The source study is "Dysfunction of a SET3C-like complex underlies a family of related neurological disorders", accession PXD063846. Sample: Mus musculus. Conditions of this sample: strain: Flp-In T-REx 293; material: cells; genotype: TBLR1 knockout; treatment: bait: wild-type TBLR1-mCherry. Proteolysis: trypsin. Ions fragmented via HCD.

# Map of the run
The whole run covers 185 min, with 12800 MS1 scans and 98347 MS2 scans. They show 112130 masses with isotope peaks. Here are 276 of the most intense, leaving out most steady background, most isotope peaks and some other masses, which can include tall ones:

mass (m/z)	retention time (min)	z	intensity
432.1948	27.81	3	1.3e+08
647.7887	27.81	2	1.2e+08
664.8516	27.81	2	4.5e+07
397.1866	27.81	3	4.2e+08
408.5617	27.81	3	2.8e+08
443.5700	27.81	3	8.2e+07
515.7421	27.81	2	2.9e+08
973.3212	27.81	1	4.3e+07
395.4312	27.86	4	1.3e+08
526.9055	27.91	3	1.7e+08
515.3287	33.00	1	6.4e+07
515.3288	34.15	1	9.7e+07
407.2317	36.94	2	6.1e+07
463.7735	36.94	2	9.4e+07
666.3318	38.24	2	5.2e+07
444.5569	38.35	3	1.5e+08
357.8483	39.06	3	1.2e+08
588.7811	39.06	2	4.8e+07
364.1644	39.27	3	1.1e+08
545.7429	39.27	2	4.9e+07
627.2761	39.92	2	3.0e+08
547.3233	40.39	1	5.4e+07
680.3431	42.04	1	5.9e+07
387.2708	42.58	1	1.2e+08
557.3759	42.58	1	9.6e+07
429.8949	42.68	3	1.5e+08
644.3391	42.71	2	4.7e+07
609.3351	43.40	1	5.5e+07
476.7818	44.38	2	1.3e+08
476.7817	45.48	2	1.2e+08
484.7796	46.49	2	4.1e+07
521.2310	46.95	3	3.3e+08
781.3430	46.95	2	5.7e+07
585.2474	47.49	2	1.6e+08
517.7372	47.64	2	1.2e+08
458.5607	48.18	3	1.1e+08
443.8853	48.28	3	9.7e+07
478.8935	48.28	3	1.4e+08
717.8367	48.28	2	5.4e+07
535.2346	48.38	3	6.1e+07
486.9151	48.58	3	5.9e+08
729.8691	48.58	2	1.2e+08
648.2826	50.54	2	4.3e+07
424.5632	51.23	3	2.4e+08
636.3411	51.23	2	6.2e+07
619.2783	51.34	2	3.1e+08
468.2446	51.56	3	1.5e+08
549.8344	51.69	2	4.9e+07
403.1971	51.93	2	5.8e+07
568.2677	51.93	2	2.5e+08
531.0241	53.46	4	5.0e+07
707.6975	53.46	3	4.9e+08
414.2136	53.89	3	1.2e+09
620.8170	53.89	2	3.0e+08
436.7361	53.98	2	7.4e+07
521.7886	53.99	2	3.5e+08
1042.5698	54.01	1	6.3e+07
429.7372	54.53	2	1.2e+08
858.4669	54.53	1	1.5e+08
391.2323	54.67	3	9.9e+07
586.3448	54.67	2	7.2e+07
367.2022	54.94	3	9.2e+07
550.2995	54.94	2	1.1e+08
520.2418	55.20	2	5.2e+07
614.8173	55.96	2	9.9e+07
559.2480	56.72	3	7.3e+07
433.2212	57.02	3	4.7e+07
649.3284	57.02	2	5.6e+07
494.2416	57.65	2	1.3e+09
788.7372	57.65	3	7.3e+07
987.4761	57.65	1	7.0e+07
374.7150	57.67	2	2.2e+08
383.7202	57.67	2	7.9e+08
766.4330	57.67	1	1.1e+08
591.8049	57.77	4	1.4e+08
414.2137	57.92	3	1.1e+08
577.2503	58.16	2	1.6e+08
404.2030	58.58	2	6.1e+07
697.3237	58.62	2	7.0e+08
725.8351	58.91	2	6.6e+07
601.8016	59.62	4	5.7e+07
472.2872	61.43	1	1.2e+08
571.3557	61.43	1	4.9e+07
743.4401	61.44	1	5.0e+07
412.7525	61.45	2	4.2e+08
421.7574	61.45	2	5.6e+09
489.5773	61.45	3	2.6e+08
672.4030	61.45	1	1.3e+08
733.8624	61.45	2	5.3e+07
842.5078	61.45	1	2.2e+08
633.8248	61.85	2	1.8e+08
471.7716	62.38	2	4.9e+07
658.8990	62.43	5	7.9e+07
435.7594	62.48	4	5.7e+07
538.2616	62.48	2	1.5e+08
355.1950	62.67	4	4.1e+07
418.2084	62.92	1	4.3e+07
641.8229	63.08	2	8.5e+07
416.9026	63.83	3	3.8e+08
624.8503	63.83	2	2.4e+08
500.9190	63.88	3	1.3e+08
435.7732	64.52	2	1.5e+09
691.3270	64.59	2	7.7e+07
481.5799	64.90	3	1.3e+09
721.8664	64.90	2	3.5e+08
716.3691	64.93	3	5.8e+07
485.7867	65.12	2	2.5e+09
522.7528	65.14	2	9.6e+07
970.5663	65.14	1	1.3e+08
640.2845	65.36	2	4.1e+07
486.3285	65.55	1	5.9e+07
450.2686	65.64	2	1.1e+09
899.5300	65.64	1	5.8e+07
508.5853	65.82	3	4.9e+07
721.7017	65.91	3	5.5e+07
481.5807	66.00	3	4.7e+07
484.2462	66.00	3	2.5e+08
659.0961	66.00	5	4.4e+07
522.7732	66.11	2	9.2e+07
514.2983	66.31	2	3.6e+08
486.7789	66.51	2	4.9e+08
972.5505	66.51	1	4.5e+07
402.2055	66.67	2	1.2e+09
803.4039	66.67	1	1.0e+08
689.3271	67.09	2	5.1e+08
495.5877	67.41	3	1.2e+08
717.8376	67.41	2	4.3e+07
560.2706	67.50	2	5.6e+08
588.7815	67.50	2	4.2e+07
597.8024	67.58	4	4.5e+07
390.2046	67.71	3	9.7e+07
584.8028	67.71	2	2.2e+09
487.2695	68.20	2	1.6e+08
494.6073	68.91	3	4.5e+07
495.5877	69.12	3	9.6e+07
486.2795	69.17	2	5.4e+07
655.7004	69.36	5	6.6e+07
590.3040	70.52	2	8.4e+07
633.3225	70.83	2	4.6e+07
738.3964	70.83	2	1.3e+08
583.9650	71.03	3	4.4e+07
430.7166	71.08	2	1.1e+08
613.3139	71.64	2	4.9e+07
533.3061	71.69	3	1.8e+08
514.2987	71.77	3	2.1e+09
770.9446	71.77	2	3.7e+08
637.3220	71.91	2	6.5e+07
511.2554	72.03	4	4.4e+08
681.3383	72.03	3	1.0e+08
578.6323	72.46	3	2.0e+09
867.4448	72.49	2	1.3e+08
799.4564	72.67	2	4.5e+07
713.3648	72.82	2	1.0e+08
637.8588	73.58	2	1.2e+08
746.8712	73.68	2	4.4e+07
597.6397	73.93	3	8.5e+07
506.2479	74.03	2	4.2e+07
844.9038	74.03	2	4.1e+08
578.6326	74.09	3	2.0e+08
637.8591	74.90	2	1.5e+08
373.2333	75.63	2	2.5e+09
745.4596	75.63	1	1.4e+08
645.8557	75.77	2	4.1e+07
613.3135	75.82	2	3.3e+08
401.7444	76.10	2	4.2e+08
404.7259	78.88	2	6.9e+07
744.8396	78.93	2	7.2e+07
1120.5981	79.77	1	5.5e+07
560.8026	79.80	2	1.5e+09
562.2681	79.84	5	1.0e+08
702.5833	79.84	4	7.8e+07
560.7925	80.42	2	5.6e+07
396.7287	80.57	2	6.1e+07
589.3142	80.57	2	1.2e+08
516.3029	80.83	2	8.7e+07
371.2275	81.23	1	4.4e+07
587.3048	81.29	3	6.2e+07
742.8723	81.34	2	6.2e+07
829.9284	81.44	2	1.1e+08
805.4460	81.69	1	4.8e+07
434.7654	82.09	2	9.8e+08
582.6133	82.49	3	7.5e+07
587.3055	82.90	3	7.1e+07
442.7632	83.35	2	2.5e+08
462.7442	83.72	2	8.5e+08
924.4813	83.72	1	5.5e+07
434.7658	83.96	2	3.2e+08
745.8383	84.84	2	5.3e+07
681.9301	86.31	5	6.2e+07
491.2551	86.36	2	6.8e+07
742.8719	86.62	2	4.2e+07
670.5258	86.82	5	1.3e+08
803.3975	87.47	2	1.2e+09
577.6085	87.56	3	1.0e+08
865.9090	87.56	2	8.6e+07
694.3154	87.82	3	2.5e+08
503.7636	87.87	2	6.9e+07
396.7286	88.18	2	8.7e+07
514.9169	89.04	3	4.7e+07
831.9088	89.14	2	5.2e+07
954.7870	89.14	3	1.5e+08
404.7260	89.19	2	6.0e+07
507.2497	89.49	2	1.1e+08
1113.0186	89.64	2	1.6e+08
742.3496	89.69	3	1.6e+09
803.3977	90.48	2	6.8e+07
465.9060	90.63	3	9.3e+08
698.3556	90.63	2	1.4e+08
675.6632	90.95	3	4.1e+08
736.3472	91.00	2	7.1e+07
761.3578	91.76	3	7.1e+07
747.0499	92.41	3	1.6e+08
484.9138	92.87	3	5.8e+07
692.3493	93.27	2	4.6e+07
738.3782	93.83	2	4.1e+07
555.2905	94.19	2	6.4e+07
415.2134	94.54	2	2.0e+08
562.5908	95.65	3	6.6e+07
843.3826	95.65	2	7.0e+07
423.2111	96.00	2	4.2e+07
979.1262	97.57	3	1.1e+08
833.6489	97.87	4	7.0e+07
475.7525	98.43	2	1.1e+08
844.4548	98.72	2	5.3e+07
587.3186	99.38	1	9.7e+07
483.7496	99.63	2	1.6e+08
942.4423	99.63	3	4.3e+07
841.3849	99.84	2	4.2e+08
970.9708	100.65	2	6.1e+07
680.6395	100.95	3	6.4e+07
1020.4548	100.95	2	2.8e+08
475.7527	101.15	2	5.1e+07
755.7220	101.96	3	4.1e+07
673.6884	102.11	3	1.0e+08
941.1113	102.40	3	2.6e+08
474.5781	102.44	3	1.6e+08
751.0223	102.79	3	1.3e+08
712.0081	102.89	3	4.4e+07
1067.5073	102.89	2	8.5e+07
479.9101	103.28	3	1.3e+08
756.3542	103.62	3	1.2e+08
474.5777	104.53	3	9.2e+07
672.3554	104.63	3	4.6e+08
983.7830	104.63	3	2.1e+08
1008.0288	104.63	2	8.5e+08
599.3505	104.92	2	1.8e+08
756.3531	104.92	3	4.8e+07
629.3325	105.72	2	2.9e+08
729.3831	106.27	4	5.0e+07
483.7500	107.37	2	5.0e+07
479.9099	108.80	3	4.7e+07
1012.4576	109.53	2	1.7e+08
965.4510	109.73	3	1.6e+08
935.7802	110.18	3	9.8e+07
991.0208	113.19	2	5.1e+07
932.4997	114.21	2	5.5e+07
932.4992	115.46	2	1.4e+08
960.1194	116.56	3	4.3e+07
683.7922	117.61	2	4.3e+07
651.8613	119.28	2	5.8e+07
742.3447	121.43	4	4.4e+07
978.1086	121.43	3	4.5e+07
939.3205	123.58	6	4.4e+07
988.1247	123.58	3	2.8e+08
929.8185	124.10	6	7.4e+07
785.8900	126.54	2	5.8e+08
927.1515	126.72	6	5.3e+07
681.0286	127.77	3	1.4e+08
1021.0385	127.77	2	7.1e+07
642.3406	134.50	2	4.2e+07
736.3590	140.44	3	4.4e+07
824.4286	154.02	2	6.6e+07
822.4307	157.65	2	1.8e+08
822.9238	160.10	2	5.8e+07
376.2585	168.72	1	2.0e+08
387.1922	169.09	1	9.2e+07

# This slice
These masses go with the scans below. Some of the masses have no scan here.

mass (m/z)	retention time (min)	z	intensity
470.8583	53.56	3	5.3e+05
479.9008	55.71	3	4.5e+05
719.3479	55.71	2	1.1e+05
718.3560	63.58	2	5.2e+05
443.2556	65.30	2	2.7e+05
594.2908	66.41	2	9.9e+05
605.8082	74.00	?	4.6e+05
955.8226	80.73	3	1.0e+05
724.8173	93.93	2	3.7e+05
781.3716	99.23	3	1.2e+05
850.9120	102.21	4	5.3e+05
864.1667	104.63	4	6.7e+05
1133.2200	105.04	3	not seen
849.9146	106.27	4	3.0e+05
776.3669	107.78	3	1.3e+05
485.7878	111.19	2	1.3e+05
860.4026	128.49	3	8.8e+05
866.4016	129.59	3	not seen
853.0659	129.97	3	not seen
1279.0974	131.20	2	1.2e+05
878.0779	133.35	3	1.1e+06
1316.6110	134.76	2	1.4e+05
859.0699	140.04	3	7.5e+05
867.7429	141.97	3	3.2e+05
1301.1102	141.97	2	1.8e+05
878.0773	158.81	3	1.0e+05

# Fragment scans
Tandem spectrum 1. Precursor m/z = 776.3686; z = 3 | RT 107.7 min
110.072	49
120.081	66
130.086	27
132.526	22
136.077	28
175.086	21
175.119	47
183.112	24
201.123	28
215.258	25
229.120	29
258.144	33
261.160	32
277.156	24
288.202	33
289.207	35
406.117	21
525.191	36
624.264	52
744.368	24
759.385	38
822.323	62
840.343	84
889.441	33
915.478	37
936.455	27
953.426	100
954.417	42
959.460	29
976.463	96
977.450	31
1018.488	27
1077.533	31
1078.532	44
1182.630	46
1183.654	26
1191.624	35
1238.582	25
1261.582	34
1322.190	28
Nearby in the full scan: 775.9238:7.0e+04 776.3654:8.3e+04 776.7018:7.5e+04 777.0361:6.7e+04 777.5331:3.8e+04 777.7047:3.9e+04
What each peak is: y7 (889.441), y8 +S (976.463), y11 +DGL (1261.582), y13^2 +II (744.368), b4 (525.191), b5 +V (624.264), b7 +SE (840.343), b8 +I (953.426), y1-NH3 (130.086), y2-H2O (258.144), b7-H2O (822.323), int(LS-H2O) (183.112), int(LS) (201.123), int(EV) (229.120), immonium H (110.072)
Proposed sequence: (+42.01)-SEHEVSEIIDGLSEQENLEK, 35%

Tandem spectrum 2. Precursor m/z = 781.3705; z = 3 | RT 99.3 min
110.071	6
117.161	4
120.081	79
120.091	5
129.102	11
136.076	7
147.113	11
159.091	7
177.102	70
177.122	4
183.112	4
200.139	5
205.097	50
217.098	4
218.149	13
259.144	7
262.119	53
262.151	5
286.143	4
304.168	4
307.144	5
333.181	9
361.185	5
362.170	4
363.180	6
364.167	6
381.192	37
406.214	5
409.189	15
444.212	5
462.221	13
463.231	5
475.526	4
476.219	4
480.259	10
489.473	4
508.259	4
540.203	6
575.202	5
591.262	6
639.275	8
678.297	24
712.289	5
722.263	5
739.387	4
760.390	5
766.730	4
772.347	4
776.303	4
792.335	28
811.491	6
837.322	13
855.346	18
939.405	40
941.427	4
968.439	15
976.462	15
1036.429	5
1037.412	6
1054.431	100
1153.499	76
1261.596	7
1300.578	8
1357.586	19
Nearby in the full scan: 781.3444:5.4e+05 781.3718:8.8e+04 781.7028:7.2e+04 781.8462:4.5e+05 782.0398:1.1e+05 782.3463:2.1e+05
What each peak is: y1 +K (147.113), y6 (760.390), y8 +SE (976.462), y11 +DGL (1261.596), b4 (540.203), b5 +V (639.275), b7 +SE (855.346), b8 +I (968.439), y1-H2O (129.102), immonium H (110.071)
Proposed sequence: (+57.02)-SEHEVSEIIDGLSEQENLEK, 20%; or SEH(+57.02)EVSEIIDGLSEQENLEK, 10%

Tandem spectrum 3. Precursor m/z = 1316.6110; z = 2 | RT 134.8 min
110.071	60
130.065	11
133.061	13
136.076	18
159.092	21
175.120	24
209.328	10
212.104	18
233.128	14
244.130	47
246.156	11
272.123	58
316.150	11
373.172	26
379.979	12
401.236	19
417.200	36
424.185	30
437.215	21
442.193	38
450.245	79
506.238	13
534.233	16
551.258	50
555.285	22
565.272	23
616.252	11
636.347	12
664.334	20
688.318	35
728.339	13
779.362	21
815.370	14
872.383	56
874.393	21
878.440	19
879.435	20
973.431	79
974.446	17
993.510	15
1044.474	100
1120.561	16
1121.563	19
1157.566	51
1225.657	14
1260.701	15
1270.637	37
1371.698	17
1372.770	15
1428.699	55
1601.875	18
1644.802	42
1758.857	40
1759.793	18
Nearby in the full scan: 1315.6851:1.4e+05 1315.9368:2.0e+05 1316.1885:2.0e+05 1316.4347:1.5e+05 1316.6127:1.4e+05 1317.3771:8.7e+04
What each peak is: y1 +R (175.120), y2 +A (246.156), y4 +GF (450.245), y5 +D (565.272), y6 +Y (728.339), y7 +S (815.370), y8 +G (872.383), y9 +T (973.431), y10 +A (1044.474), y11 +L (1157.566), y12 +L (1270.637), y13 +T (1371.698), y14 +G (1428.699), y16 +SE (1644.802), y17 +N (1758.857), b2 +(+57.02)-DV (272.123), b3 +T (373.172), b6 +SLD (688.318), b7 +W (874.393), b4-H2O (442.193), b5-H2O (555.285), a2 (244.130), int(SLD) (316.150), int(VTSL) (401.236), int(TSLD) (417.200), immonium Y (136.076), immonium W (159.092)
Proposed sequence: (+57.02)-DVTSLDWNSEGTLLATGSYDGFAR, 65%; or D(+57.02)VTSLDWNSEGTLLATGSYDGFAR, 5%

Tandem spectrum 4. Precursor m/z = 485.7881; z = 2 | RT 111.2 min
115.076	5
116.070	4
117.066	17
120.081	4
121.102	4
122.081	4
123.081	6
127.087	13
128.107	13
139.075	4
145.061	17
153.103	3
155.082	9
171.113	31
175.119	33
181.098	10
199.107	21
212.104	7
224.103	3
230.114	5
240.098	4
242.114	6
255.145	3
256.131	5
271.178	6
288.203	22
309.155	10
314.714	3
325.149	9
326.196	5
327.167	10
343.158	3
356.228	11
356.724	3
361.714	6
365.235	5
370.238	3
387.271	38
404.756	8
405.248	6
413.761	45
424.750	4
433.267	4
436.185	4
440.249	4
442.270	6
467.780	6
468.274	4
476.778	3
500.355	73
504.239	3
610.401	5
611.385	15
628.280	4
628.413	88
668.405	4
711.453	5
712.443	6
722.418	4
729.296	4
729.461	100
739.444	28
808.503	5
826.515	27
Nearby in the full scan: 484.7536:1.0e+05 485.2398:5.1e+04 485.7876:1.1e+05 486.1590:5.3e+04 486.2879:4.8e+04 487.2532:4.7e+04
What each peak is: y1 +R (175.119), y2 +L (288.203), y3 +V (387.271), y4 +L (500.355), y5 +Q (628.413), y5^2 (314.714), y6 +T (729.461), y6^2 (365.235), y7 +P (826.515), y7^2 (413.761), y8^2 +G (442.270), b2 +SG (145.061), b3 +P (242.114), b4 +T (343.158), y2-NH3 (271.178), y5-NH3 (611.385), y6-H2O (711.453), y6-H2O^2 (356.228), y6-NH3^2 (356.724), y7-H2O (808.503), y7-H2O^2 (404.756), y7-NH3^2 (405.248), y8-H2O^2 (433.267), b3-H2O (224.103), b4-H2O (325.149), a2 (117.066), p-H2O^2 (476.778), int(GP-CO) (127.087), int(GP) (155.082), int(PT-CO) (171.113), int(PT-H2O) (181.098), int(PT) (199.107), int(TQ-H2O) (212.104), int(TQ) (230.114), int(GPT) (256.131), int(PTQ-H2O) (309.155), int(PTQ) (327.167), int(PTQL) (440.249)
Proposed sequence: SGPTQLVLR, 99%

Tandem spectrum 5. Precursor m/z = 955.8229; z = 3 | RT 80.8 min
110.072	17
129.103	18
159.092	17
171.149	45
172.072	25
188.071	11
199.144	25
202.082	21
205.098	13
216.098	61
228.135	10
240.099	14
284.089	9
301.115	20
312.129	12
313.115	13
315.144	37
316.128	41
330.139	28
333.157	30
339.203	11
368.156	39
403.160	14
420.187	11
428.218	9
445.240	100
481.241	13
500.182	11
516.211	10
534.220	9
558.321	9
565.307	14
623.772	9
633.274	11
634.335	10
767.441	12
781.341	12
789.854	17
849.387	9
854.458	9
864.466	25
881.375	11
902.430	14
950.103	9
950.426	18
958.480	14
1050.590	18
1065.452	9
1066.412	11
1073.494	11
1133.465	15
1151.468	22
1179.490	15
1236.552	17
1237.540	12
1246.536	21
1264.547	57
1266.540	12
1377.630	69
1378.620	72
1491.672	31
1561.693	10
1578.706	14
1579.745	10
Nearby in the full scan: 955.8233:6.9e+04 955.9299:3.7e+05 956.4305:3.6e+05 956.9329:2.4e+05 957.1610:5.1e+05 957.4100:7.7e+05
What each peak is: y7 (767.441), y8 +S (854.458), y10 +PV (1050.590), y16^2 (864.466), b2 +(-17.03)-QQ (240.099), b3 +Q (368.156), b4 +L (481.241), y1-H2O (129.103)
Proposed sequence: (-17.03)-QQQLEEEAAKPPEPEKPVSPPPIESK, 90%

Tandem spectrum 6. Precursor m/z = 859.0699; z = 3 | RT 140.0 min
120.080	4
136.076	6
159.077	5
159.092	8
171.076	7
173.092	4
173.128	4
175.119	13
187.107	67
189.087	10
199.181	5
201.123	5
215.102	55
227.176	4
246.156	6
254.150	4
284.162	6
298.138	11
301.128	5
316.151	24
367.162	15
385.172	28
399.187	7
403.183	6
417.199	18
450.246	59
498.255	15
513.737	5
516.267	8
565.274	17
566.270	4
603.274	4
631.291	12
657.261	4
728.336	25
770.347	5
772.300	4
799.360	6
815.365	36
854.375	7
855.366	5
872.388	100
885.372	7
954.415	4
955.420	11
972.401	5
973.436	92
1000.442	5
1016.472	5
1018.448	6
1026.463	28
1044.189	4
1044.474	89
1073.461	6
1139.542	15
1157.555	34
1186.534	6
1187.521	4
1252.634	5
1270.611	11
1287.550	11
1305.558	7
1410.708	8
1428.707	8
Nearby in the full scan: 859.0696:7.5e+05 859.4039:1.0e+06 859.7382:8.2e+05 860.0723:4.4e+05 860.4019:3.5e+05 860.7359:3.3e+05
What each peak is: y1 +R (175.119), y2 +A (246.156), y4 +GF (450.246), y5 +D (565.274), y6 +Y (728.336), y7 +S (815.365), y8 +G (872.388), y9 +T (973.436), y10 +A (1044.474), y11 +L (1157.555), y14 +GTL (1428.707), b2 +DV (215.102), b3 +T (316.151), b4 +S (403.183), b5 +L (516.267), b6 +D (631.291), b9 +WNS (1018.448), b12 +EGT (1305.558), y8-H2O (854.375), y8-NH3 (855.366), y9-H2O (955.420), y10-H2O (1026.463), y10-H2O^2 (513.737), y11-H2O (1139.542), y12-H2O (1252.634), y14-H2O (1410.708), b3-H2O (298.138), b4-H2O (385.172), b5-H2O (498.255), b7-H2O (799.360), b9-H2O (1000.442), b12-H2O (1287.550), a2 (187.107), int(GT) (159.077), int(TS-H2O) (171.076), int(AT) (173.092), int(VT-CO) (173.128), int(TS) (189.087), int(LL-CO) (199.181), int(VT) (201.123), int(LL) (227.176), int(WN) (301.128), int(TSLD) (417.199), immonium F (120.080), immonium Y (136.076), immonium W (159.092)
Proposed sequence: DVTSLDWNSEGTLLATGSYDGFAR, 99%

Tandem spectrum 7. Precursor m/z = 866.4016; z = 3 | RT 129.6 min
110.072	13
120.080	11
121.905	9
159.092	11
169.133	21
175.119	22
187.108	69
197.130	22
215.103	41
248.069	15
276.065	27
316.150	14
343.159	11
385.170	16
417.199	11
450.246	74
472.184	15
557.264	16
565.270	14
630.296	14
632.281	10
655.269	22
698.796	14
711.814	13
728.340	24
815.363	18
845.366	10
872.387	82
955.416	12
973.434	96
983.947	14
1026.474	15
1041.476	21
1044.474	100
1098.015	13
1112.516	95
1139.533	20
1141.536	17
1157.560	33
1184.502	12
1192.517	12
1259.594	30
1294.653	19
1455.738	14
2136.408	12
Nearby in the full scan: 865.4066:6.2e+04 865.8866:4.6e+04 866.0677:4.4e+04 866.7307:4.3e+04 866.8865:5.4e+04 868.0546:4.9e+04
Relative to scan 6, this peptide measures about 22.00 Da heavier. The peaks in common include that scan's y4, y5, y6, y7, y8, y9, y10 and y11.
What each peak is: y1 +R (175.119), y4 +GFA (450.246), y5 +D (565.270), y6 +Y (728.340), y7 +S (815.363), y8 +G (872.387), y9 +T (973.434), y10 +A (1044.474), y11 +L (1157.560), y18^2 (983.947), y19^2 +D (1041.476), y20^2 +L (1098.015), y21^2 +S (1141.536), b2 +DV (215.103), b3 +T (316.150), y9-H2O (955.416), y10-H2O (1026.474), y11-H2O (1139.533), b4-H2O (385.170), a2 (187.108), int(TSLD) (417.199), immonium F (120.080), immonium W (159.092)
Proposed sequence: DVTSLDWNSEGTLLATGSYDGFAR with a sodium ion in place of a proton (+21.982 Da) (unlocalised), 90%

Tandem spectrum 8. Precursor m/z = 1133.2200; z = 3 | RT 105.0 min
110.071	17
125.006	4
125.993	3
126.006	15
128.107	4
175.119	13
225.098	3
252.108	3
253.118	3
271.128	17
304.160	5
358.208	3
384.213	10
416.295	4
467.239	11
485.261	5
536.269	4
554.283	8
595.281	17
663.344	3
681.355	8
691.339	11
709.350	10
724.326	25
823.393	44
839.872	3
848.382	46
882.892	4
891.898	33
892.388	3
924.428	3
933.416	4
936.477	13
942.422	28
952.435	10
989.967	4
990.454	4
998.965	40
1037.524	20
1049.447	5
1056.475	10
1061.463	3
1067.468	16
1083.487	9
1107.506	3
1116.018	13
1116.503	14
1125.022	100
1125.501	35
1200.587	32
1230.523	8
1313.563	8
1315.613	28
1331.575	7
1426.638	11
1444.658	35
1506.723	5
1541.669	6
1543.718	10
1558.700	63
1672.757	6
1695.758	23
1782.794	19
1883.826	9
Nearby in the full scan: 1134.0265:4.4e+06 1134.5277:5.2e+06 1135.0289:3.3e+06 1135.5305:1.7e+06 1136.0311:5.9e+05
What each peak is: y3 +LRK (416.295), b10 (1107.506)
Proposed sequence: GTGGIFEVC(+57.02)WNAAGDKVGASASDGSVC(+57.02)VLDLRK as its M+1 isotope, 35%; or AAEIDC(+57.02)QDIEERLGHLQSSWDTLREAAAGR, 20%

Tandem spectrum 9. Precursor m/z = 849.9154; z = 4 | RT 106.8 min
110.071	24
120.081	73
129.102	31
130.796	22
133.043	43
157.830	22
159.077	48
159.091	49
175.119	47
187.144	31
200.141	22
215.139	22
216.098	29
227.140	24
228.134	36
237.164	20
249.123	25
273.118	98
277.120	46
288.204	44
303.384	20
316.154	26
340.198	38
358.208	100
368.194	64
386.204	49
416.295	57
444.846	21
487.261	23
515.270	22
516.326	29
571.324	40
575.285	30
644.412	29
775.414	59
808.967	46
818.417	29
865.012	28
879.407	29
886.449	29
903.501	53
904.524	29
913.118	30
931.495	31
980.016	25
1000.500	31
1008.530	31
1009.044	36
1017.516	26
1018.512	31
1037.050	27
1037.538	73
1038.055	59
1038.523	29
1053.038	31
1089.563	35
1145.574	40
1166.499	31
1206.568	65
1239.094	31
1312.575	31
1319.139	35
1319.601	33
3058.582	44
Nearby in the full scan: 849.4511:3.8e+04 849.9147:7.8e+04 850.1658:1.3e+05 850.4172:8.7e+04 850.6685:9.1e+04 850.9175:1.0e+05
What each peak is: y3 +LRK (416.295), y5 +LD (644.412), y7 +C(+57.02)V (903.501), y18^2 (931.495), y20^2 +GD (1017.516), y21^2 +A (1053.038), y23^2 +NA (1145.574), y25^3 +C(+57.02)W (879.407), b2 +GT (159.077), b3 +G (216.098), b4 +G (273.118), b5 +I (386.204), y1-H2O (129.102), y3-NH3^2 (200.141), y19-H2O^2 (980.016), y20-H2O^2 (1008.530), b5-H2O (368.194), b6-H2O (515.270), a5 (358.208), int(GGI) (228.134), immonium F (120.081), immonium C(cam) (133.043), immonium W (159.091)
Proposed sequence: GTGGIFEVC(+57.02)WNAAGDKVGASASDGSVC(+57.02)VLDLRK, 90%

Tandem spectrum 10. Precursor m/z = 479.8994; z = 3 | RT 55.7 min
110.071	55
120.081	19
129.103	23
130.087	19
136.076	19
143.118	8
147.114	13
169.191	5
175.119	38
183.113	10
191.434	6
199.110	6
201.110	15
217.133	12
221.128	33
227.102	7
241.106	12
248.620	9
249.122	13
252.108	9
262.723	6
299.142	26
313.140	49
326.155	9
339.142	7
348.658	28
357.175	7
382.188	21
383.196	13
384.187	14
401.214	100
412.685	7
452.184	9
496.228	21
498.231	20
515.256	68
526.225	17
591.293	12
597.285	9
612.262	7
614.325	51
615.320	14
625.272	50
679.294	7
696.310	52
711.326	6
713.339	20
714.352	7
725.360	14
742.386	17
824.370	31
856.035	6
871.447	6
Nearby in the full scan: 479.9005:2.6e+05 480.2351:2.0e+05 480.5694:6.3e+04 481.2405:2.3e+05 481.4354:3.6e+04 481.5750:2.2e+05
What each peak is: y1 +R (175.119), y3 +PE (401.214), y3^2 (201.110), y4 +N (515.256), y5 +V (614.325), y6 +Q (742.386), y10^2 (597.285), b3 +(+26.02)-AFH (382.188), b4 +N (496.228), b4^2 (248.620), b5 +E (625.272), b5^2 (313.140), b6 +A (696.310), b6^2 (348.658), b7 +Q (824.370), b7^2 (412.685), y3-NH3 (384.187), y4-NH3 (498.231), y6-NH3 (725.360), a2 (217.133), int(PE) (227.102), int(HN) (252.108), immonium H (110.071), immonium F (120.081)
Proposed sequence: (+26.02)-AFHNEAQVNPER, 90%

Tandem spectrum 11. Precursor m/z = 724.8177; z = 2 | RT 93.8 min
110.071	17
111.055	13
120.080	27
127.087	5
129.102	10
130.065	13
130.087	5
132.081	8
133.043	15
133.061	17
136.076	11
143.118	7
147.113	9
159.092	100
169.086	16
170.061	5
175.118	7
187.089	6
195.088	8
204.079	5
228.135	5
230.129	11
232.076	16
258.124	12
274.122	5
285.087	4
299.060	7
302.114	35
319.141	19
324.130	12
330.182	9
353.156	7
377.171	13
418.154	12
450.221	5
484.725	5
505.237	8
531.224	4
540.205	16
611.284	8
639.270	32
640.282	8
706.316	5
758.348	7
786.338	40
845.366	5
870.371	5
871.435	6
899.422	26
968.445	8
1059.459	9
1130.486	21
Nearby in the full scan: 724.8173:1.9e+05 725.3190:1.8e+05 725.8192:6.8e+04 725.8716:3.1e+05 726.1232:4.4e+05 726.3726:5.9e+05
What each peak is: y1 +N (133.061), y2 +W (319.141), b2 +GH (195.088), b3 +E (324.130), b5 +SE (540.205), b6 +V (639.270), b7 +F (786.338), b8 +I (899.422), b8^2 (450.221), b9 +C(+57.02) (1059.459), b10 +A (1130.486), y2-NH3 (302.114), a7 (758.348), a8 (871.435), int(C(+57.02)A-CO) (204.079), int(AW-CO) (230.129), int(C(+57.02)A) (232.076), int(AW) (258.124), int(IC(+57.02)) (274.122), int(C(+57.02)AW) (418.154), immonium H (110.071), immonium F (120.080), immonium C(cam) (133.043), immonium W (159.092)
Proposed sequence: GHESEVFIC(+57.02)AWN, 99%

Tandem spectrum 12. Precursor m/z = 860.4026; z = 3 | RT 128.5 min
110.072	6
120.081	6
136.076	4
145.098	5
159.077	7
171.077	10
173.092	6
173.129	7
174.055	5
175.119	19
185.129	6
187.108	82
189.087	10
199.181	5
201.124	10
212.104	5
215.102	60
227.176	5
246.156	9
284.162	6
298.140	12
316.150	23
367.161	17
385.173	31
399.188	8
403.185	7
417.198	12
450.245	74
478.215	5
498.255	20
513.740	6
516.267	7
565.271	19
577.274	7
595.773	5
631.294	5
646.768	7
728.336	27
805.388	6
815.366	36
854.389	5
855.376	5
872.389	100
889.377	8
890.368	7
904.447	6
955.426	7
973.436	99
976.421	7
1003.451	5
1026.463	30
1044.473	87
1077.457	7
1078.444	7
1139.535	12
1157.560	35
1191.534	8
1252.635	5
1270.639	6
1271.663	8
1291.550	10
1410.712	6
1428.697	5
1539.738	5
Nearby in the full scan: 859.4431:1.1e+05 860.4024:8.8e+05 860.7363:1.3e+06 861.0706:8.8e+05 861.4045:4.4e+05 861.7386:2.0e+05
Against scan 6, this peptide measures about 4.00 Da heavier. Shared peaks include scan 6's y4, y5, y6, y7, y8, y9, y10 and y11.
What each peak is: y1 +R (175.119), y2 +A (246.156), y4 +GF (450.245), y5 +D (565.271), y6 +Y (728.336), y7 +S (815.366), y8 +G (872.389), y9 +T (973.436), y10 +A (1044.473), y11 +L (1157.560), y12 +L (1270.639), b2 +DV (215.102), b3 +T (316.150), b4 +S (403.185), b5 +L (516.267), b6 +D (631.294), y9-H2O (955.426), y9-H2O^2 (478.215), y10-H2O (1026.463), y10-H2O^2 (513.740), y12-H2O (1252.635), y14-H2O (1410.712), y15-H2O (1539.738), b3-H2O (298.140), b4-H2O (385.173), b5-H2O (498.255), b12-H2O (1291.550), a2 (187.108), p-H2O^3 (854.389), int(AT-CO) (145.098), int(GT) (159.077), int(TS-H2O) (171.077), int(AT) (173.092), int(VT-CO) (173.129), int(LA) (185.129), int(TS) (189.087), int(LL-CO) (199.181), int(VT) (201.124), int(LL) (227.176), int(TSLD) (417.198), immonium F (120.081), immonium Y (136.076)
Proposed sequence: DVTSLDW(+3.99)NSEGTLLATGSYDGFAR, 85%

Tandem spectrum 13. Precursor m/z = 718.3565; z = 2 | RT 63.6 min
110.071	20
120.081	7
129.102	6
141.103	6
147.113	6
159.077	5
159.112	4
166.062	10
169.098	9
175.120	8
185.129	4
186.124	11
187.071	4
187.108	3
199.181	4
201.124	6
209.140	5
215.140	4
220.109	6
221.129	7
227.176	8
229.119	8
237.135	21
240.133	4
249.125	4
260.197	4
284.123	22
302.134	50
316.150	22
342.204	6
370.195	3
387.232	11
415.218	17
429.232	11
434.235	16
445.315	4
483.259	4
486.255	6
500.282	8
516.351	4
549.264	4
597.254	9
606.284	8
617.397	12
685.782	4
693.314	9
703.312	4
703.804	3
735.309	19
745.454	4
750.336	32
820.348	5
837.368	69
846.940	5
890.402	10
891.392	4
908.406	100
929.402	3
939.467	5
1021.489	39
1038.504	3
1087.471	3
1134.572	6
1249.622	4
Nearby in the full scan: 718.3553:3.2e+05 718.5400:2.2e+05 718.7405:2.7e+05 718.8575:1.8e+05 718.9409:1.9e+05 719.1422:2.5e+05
What each peak is: y1 +R (175.120), y4 +STA (434.235), y5 +D (549.264), y6 +G (606.284), y7 +S (693.314), y8 +G (750.336), y9 +S (837.368), y10 +A (908.406), y11 +L (1021.489), y12 +L (1134.572), b2 +VS (187.108), b3 +D (302.134), b4 +L (415.218), y9-NH3 (820.348), y10-H2O (890.402), b2-H2O (169.098), b3-H2O (284.123), a2 (159.112), int(AS) (159.077), int(LA) (185.129), int(LL-CO) (199.181), int(DL-CO) (201.124), int(LL) (227.176), int(DL) (229.119), int(SDL) (316.150), int(DLL) (342.204), int(SDLL) (429.232)
Proposed sequence: VSDLLASGSGDSTAR, 99%

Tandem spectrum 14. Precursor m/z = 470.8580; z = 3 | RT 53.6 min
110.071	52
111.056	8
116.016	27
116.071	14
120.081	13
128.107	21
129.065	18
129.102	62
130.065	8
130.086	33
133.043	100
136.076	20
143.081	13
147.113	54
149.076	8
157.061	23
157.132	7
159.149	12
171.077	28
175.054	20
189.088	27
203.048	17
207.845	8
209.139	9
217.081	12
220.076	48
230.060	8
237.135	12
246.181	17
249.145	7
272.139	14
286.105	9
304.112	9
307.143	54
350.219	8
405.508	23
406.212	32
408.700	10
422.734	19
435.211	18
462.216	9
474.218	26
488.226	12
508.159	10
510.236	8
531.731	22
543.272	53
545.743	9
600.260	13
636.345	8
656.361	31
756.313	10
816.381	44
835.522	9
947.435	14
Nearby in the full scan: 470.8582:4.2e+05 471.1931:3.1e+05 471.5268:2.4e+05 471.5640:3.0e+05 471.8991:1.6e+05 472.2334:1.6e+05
What each peak is: y1 +K (147.113), y2 +C(+57.02) (307.143), y3 +V (406.212), y4 +H (543.272), y4^2 (272.139), y5 +I (656.361), y6 +C(+57.02) (816.381), y6^2 (408.700), y7 +M (947.435), y7^2 (474.218), y8^2 +D (531.731), y1-H2O (129.102), y1-NH3 (130.086), b2-H2O (230.060), a1 (133.043), a2 (220.076), int(ST-H2O) (171.077), int(ST) (189.088), int(HV-CO) (209.139), int(TD) (217.081), int(HV) (237.135), int(STD-H2O) (286.105), int(STD) (304.112), int(IHV) (350.219), immonium H (110.071)
Proposed sequence: C(+57.02)STDMC(+57.02)IHVC(+57.02)K, 99%

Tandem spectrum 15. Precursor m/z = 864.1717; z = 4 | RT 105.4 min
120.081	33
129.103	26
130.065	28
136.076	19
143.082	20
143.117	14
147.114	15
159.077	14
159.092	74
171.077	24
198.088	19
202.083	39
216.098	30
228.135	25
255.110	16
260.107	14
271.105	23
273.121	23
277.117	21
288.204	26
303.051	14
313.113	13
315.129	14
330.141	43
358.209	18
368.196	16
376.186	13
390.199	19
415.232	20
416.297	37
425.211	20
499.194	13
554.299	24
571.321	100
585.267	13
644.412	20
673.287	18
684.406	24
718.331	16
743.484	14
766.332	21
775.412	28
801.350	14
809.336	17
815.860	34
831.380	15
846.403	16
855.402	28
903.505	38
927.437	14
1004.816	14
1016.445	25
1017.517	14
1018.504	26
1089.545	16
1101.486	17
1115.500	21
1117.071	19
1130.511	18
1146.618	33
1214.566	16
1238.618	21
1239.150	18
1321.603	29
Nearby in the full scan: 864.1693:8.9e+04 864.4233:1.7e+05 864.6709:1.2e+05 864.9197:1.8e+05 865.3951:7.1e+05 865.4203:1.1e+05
What each peak is: y1 +K (147.114), y3 +LR (416.297), y5 +LD (644.412), y6 +V (743.484), y7 +C(+57.02) (903.505), y10 +GSV (1146.618), y20^2 (1017.517), y24^2 (1238.618), b2 +(+57.02)-GT (216.098), b3 +G (273.121), b4 +G (330.141), y1-H2O (129.103), b2-H2O (198.088), b3-H2O (255.110), b5-H2O (425.211), int(GGI) (228.135), int(AAGD) (315.129), int(FEV) (376.186), immonium F (120.081), immonium W (159.092)
Proposed sequence: (+57.02)-GTGGIFEVC(+57.02)WNAAGDKVGASASDGSVC(+57.02)VLDLRK, 30%

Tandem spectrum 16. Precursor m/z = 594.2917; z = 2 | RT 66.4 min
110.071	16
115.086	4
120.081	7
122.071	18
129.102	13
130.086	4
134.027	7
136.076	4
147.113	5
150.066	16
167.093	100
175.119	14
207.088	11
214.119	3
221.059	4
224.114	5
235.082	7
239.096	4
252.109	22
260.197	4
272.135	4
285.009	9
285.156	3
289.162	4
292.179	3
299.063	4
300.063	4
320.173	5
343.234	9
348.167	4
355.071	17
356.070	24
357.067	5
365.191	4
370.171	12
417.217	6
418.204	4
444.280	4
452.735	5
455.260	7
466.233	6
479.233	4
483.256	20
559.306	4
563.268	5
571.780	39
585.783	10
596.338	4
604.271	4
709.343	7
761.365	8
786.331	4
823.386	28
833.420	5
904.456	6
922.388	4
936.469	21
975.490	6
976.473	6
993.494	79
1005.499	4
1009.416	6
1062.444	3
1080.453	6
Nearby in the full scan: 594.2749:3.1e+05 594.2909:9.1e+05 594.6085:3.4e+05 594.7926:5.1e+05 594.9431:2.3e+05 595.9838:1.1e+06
What each peak is: y1 +R (175.119), y2 +N (289.162), y5 +C(+57.02)FI (709.343), y6 +N (823.386), y7 +I (936.469), y8 +G (993.494), b2 +H(+57.02)G (252.109), b3 +I (365.191), b4 +N (479.233), b6 +C(+57.02)F (786.331), y2-NH3 (272.135), y8-NH3 (976.473), a1 (167.093), a2 (224.114), p-NH3^2 (585.783), int(GIN) (285.156), immonium H (110.071), immonium F (120.081)
Proposed sequence: H(+57.02)GINC(+57.02)FINR, 50%; or (+57.02)-HGINC(+57.02)FINR, 35%

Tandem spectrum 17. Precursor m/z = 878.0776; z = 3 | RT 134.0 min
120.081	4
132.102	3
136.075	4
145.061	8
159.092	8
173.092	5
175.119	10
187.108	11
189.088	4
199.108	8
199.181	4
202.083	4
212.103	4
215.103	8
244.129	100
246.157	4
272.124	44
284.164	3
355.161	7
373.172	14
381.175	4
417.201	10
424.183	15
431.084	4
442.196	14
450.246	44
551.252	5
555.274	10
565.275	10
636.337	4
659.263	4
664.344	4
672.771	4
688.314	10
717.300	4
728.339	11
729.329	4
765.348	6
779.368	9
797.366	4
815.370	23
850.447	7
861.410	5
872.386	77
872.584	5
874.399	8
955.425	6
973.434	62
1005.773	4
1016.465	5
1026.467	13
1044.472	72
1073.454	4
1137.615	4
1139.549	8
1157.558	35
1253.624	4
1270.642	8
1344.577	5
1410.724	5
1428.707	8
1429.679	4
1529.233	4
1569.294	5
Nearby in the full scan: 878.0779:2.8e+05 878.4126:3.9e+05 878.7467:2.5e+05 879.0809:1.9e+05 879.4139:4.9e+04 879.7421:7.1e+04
Relative to scan 6, this peptide measures about 57.02 Da heavier. Recurring here: that scan's y5, y6, y7, y8, y9, y10, y11 and y14. Moved by the same mass: that scan's b2 to 272.124, b3 to 373.172, b6 to 688.314.
What each peak is: y1 +R (175.119), y2 +A (246.157), y4 +GF (450.246), y5 +D (565.275), y6 +Y (728.339), y7 +S (815.370), y8 +G (872.386), y9 +T (973.434), y10 +A (1044.472), y11 +L (1157.558), y12 +L (1270.642), y14 +GT (1428.707), y15^2 +E (779.368), b2 +(+57.02)-DV (272.124), b3 +T (373.172), b6 +SLD (688.314), b7 +W (874.399), y7-H2O (797.366), y9-H2O (955.425), y10-H2O (1026.467), y11-H2O (1139.549), y12-NH3 (1253.624), y14-H2O (1410.724), b3-H2O (355.161), b4-H2O (442.196), b5-H2O (555.274), b12-H2O (1344.577), a1 (145.061), a2 (244.129), int(AT) (173.092), int(TS) (189.088), int(NS) (202.083), int(TSLD) (417.201), immonium F (120.081), immonium Y (136.075), immonium W (159.092)
Proposed sequence: (+57.02)-DVTSLDWNSEGTLLATGSYDGFAR, 65%; or D(+57.02)VTSLDWNSEGTLLATGSYDGFAR, 5%

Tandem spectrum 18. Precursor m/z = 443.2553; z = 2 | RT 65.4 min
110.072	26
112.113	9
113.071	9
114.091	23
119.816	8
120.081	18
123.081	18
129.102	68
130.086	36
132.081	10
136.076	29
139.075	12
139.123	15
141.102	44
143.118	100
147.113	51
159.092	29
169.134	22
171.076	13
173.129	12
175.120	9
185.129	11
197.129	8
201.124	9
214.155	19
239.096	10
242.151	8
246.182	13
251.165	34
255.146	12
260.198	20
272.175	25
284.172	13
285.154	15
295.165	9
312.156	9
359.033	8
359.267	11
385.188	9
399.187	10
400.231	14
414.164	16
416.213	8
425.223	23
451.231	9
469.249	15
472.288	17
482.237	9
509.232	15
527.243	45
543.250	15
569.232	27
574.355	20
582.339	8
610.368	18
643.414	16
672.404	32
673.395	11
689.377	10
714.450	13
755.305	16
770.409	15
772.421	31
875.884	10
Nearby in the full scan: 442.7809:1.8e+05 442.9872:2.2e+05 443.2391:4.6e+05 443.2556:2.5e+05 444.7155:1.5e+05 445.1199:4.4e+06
What each peak is: y1 +K (147.113), y2 +V (246.182), y3 +L (359.267), y5 +SQ (574.355), y6 +D (689.377), b2 +(+26.02)-LG (197.129), b3 +D (312.156), b4 +S (399.187), b5 +Q (527.243), y1-H2O (129.102), y1-NH3 (130.086), b5-H2O (509.232), a1 (112.113), a2 (169.134)
Proposed sequence: (+26.02)-LGDSQLVK, 70%

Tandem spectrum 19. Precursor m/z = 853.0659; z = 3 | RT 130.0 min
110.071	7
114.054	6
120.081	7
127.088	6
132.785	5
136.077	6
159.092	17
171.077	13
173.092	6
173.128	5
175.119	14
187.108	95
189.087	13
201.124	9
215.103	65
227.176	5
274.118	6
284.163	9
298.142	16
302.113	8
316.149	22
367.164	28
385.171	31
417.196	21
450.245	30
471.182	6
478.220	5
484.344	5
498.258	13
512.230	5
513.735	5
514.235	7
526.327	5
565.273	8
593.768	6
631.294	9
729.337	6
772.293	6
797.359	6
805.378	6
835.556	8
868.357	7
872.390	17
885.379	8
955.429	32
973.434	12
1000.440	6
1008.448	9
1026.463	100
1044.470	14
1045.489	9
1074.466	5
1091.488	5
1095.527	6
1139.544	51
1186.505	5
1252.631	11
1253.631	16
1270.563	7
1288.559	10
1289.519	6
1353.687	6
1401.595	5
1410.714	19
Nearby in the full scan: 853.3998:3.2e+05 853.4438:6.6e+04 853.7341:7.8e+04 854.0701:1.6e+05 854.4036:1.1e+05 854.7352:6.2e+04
What each peak is: nothing assigned
Proposed sequence: unassigned

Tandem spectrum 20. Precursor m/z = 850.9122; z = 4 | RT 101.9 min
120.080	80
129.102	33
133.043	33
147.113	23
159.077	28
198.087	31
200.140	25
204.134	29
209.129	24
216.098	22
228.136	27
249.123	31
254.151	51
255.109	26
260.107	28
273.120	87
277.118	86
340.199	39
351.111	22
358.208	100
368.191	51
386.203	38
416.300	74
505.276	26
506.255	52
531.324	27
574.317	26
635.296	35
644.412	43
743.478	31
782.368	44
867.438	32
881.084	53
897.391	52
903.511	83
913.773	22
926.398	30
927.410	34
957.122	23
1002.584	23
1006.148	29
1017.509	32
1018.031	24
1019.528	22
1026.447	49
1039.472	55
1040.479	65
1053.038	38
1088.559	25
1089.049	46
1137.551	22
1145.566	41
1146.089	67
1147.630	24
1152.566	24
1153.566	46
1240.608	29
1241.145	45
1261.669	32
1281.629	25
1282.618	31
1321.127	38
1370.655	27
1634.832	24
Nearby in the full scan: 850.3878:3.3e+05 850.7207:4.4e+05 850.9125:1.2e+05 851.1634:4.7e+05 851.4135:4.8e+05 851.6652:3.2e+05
Compared with scan 9, the neutral mass is about 3.99 Da heavier. Recurring here: that scan's b4, b5, y3, y5, y7, y20^2, y21^2 and y23^2.
What each peak is: y1 +K (147.113), y3 +LR (416.300), y4 +D (531.324), y5 +L (644.412), y6 +V (743.478), y7 +C(+57.02) (903.511), y8 +V (1002.584), y11 +DGS (1261.669), y16 (1634.832), y17^2 +V (867.438), y20^2 +GDK (1017.509), y21^2 +A (1053.038), y22^2 +A (1088.559), y23^2 +N (1145.566), y24^2 +W(+3.99) (1240.608), y26^3 +VC(+57.02) (913.773), b2 +GT (159.077), b3 +G (216.098), b4 +G (273.120), b5 +I (386.203), y1-H2O (129.102), y3-NH3^2 (200.140), b3-H2O (198.087), b4-H2O (255.109), b5-H2O (368.191), a5 (358.208), int(GGI) (228.136), immonium F (120.080), immonium C(cam) (133.043)
Proposed sequence: GTGGIFEVC(+57.02)W(+3.99)NAAGDKVGASASDGSVC(+57.02)VLDLRK, 85%

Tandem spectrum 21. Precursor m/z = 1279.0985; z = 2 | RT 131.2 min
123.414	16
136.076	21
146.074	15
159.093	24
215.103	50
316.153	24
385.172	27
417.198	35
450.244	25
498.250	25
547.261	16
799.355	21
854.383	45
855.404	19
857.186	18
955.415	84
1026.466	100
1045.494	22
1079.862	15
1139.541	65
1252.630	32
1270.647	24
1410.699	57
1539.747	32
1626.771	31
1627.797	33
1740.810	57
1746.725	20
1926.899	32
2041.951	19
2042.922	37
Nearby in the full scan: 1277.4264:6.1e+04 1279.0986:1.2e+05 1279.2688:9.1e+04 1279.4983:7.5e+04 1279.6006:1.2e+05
Against scan 6, this peptide measures about 18.01 Da lighter. Recurring here: that scan's b2, b3 and y4. Moved by the same mass: scan 6's y5 to 547.261, y8 to 854.383, y9 to 955.415, y10 to 1026.466, y11 to 1139.541.
What each peak is: y4 (450.244), y5 +D(-18.01) (547.261), y8 +GSY (854.383), y9 +T (955.415), y10 +A (1026.466), y11 +L (1139.541), y12 +L (1252.630), y14 +GT (1410.699), y15 +E (1539.747), y16 +S (1626.771), y17 +N (1740.810), y18 +W (1926.899), y19 +D (2041.951), b2 +DV (215.103), b3 +T (316.153), b4-H2O (385.172), b5-H2O (498.250), b7-H2O (799.355), int(TSLD) (417.198), immonium Y (136.076), immonium W (159.093)
Proposed sequence: DVTSLDWNSEGTLLATGSYD(-18.01)GFAR, 85%

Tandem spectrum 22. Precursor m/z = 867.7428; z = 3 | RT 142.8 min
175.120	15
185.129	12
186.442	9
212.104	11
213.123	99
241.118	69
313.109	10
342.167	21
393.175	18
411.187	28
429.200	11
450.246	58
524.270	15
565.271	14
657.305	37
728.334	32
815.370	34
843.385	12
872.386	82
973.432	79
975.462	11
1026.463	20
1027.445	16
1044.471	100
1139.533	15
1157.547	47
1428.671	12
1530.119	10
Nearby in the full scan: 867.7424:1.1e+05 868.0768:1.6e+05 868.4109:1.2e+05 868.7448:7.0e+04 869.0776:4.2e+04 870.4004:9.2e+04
Compared with scan 6, this peptide measures about 26.02 Da heavier. Recurring here: that scan's y1, y4, y5, y6, y7, y8, y9 and y11. Moved by the same mass: that scan's b2 to 241.118, b3 to 342.167, b4 to 429.200, b6 to 657.305, b9 to 1044.471.
What each peak is: y1 +R (175.120), y4 +GFA (450.246), y5 +D (565.271), y6 +Y (728.334), y7 +S (815.370), y8 +G (872.386), y9 +T (973.432), y11 +LA (1157.547), b2 +(+26.02)-DV (241.118), b3 +T (342.167), b4 +S (429.200), b6 +LD (657.305), b7 +W (843.385), b9 +NS (1044.471), y11-H2O (1139.533), b4-H2O (411.187), b5-H2O (524.270), b9-H2O (1026.463), b9-NH3 (1027.445), a2 (213.123), int(LA) (185.129)
Proposed sequence: (+26.02)-DVTSLDWNSEGTLLATGSYDGFAR, 90%

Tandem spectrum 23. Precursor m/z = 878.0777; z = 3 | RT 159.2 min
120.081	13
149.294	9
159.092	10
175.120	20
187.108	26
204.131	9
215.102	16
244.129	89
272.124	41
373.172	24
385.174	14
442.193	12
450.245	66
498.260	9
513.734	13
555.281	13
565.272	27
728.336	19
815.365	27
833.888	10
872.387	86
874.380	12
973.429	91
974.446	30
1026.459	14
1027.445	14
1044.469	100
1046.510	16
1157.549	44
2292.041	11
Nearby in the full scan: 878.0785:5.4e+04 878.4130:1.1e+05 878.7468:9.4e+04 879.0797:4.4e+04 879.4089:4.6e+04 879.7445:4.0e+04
Compared with scan 6, this peptide measures about 57.02 Da heavier. Recurring here: scan 6's y4, y5, y6, y7, y8, y9, y10 and y11. Shifted by that mass: scan 6's b2 to 272.124, b3 to 373.172.
What each peak is: y1 +R (175.120), y4 +GFA (450.245), y5 +D (565.272), y6 +Y (728.336), y7 +S (815.365), y8 +G (872.387), y9 +T (973.429), y10 +A (1044.469), y11 +L (1157.549), b2 +(+57.02)-DV (272.124), b3 +T (373.172), b7 (874.380), y10-H2O (1026.459), y10-NH3 (1027.445), y10-H2O^2 (513.734), b4-H2O (442.193), b5-H2O (555.281), a2 (244.129), immonium F (120.081), immonium W (159.092)
Proposed sequence: (+57.02)-DVTSLDWNSEGTLLATGSYDGFAR, 70%

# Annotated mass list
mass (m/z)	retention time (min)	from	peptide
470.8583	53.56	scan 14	C(+57.02)STDMC(+57.02)IHVC(+57.02)K
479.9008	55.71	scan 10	(+26.02)-AFHNEAQVNPER
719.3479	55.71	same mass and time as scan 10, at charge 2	(+26.02)-AFHNEAQVNPER
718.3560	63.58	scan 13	VSDLLASGSGDSTAR
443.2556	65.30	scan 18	(+26.02)-LGDSQLVK (uncertain)
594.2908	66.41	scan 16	H(+57.02)GINC(+57.02)FINR (site uncertain)
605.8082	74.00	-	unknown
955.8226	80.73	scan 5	(-17.03)-QQQLEEEAAKPPEPEKPVSPPPIESK
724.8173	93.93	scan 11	GHESEVFIC(+57.02)AWN
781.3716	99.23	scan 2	(+57.02)-SEHEVSEIIDGLSEQENLEK (only a guess)
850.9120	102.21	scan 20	GTGGIFEVC(+57.02)W(+3.99)NAAGDKVGASASDGSVC(+57.02)VLDLRK
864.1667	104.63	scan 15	(+57.02)-GTGGIFEVC(+57.02)WNAAGDKVGASASDGSVC(+57.02)VLDLRK (only a guess)
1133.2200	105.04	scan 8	GTGGIFEVC(+57.02)WNAAGDKVGASASDGSVC(+57.02)VLDLRK as its M+1 isotope (only a guess)
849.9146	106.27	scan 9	GTGGIFEVC(+57.02)WNAAGDKVGASASDGSVC(+57.02)VLDLRK
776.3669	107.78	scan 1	(+42.01)-SEHEVSEIIDGLSEQENLEK (only a guess)
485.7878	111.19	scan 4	SGPTQLVLR
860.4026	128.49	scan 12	DVTSLDW(+3.99)NSEGTLLATGSYDGFAR
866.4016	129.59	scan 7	DVTSLDWNSEGTLLATGSYDGFAR, carrying a sodium ion in place of a proton (+21.982 Da) at an undetermined site
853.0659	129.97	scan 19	unknown
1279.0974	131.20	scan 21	DVTSLDWNSEGTLLATGSYD(-18.01)GFAR
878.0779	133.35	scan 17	(+57.02)-DVTSLDWNSEGTLLATGSYDGFAR (uncertain)
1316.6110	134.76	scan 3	(+57.02)-DVTSLDWNSEGTLLATGSYDGFAR (uncertain)
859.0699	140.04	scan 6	DVTSLDWNSEGTLLATGSYDGFAR
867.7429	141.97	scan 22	(+26.02)-DVTSLDWNSEGTLLATGSYDGFAR
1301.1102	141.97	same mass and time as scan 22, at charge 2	(+26.02)-DVTSLDWNSEGTLLATGSYDGFAR
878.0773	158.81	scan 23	(+57.02)-DVTSLDWNSEGTLLATGSYDGFAR (uncertain)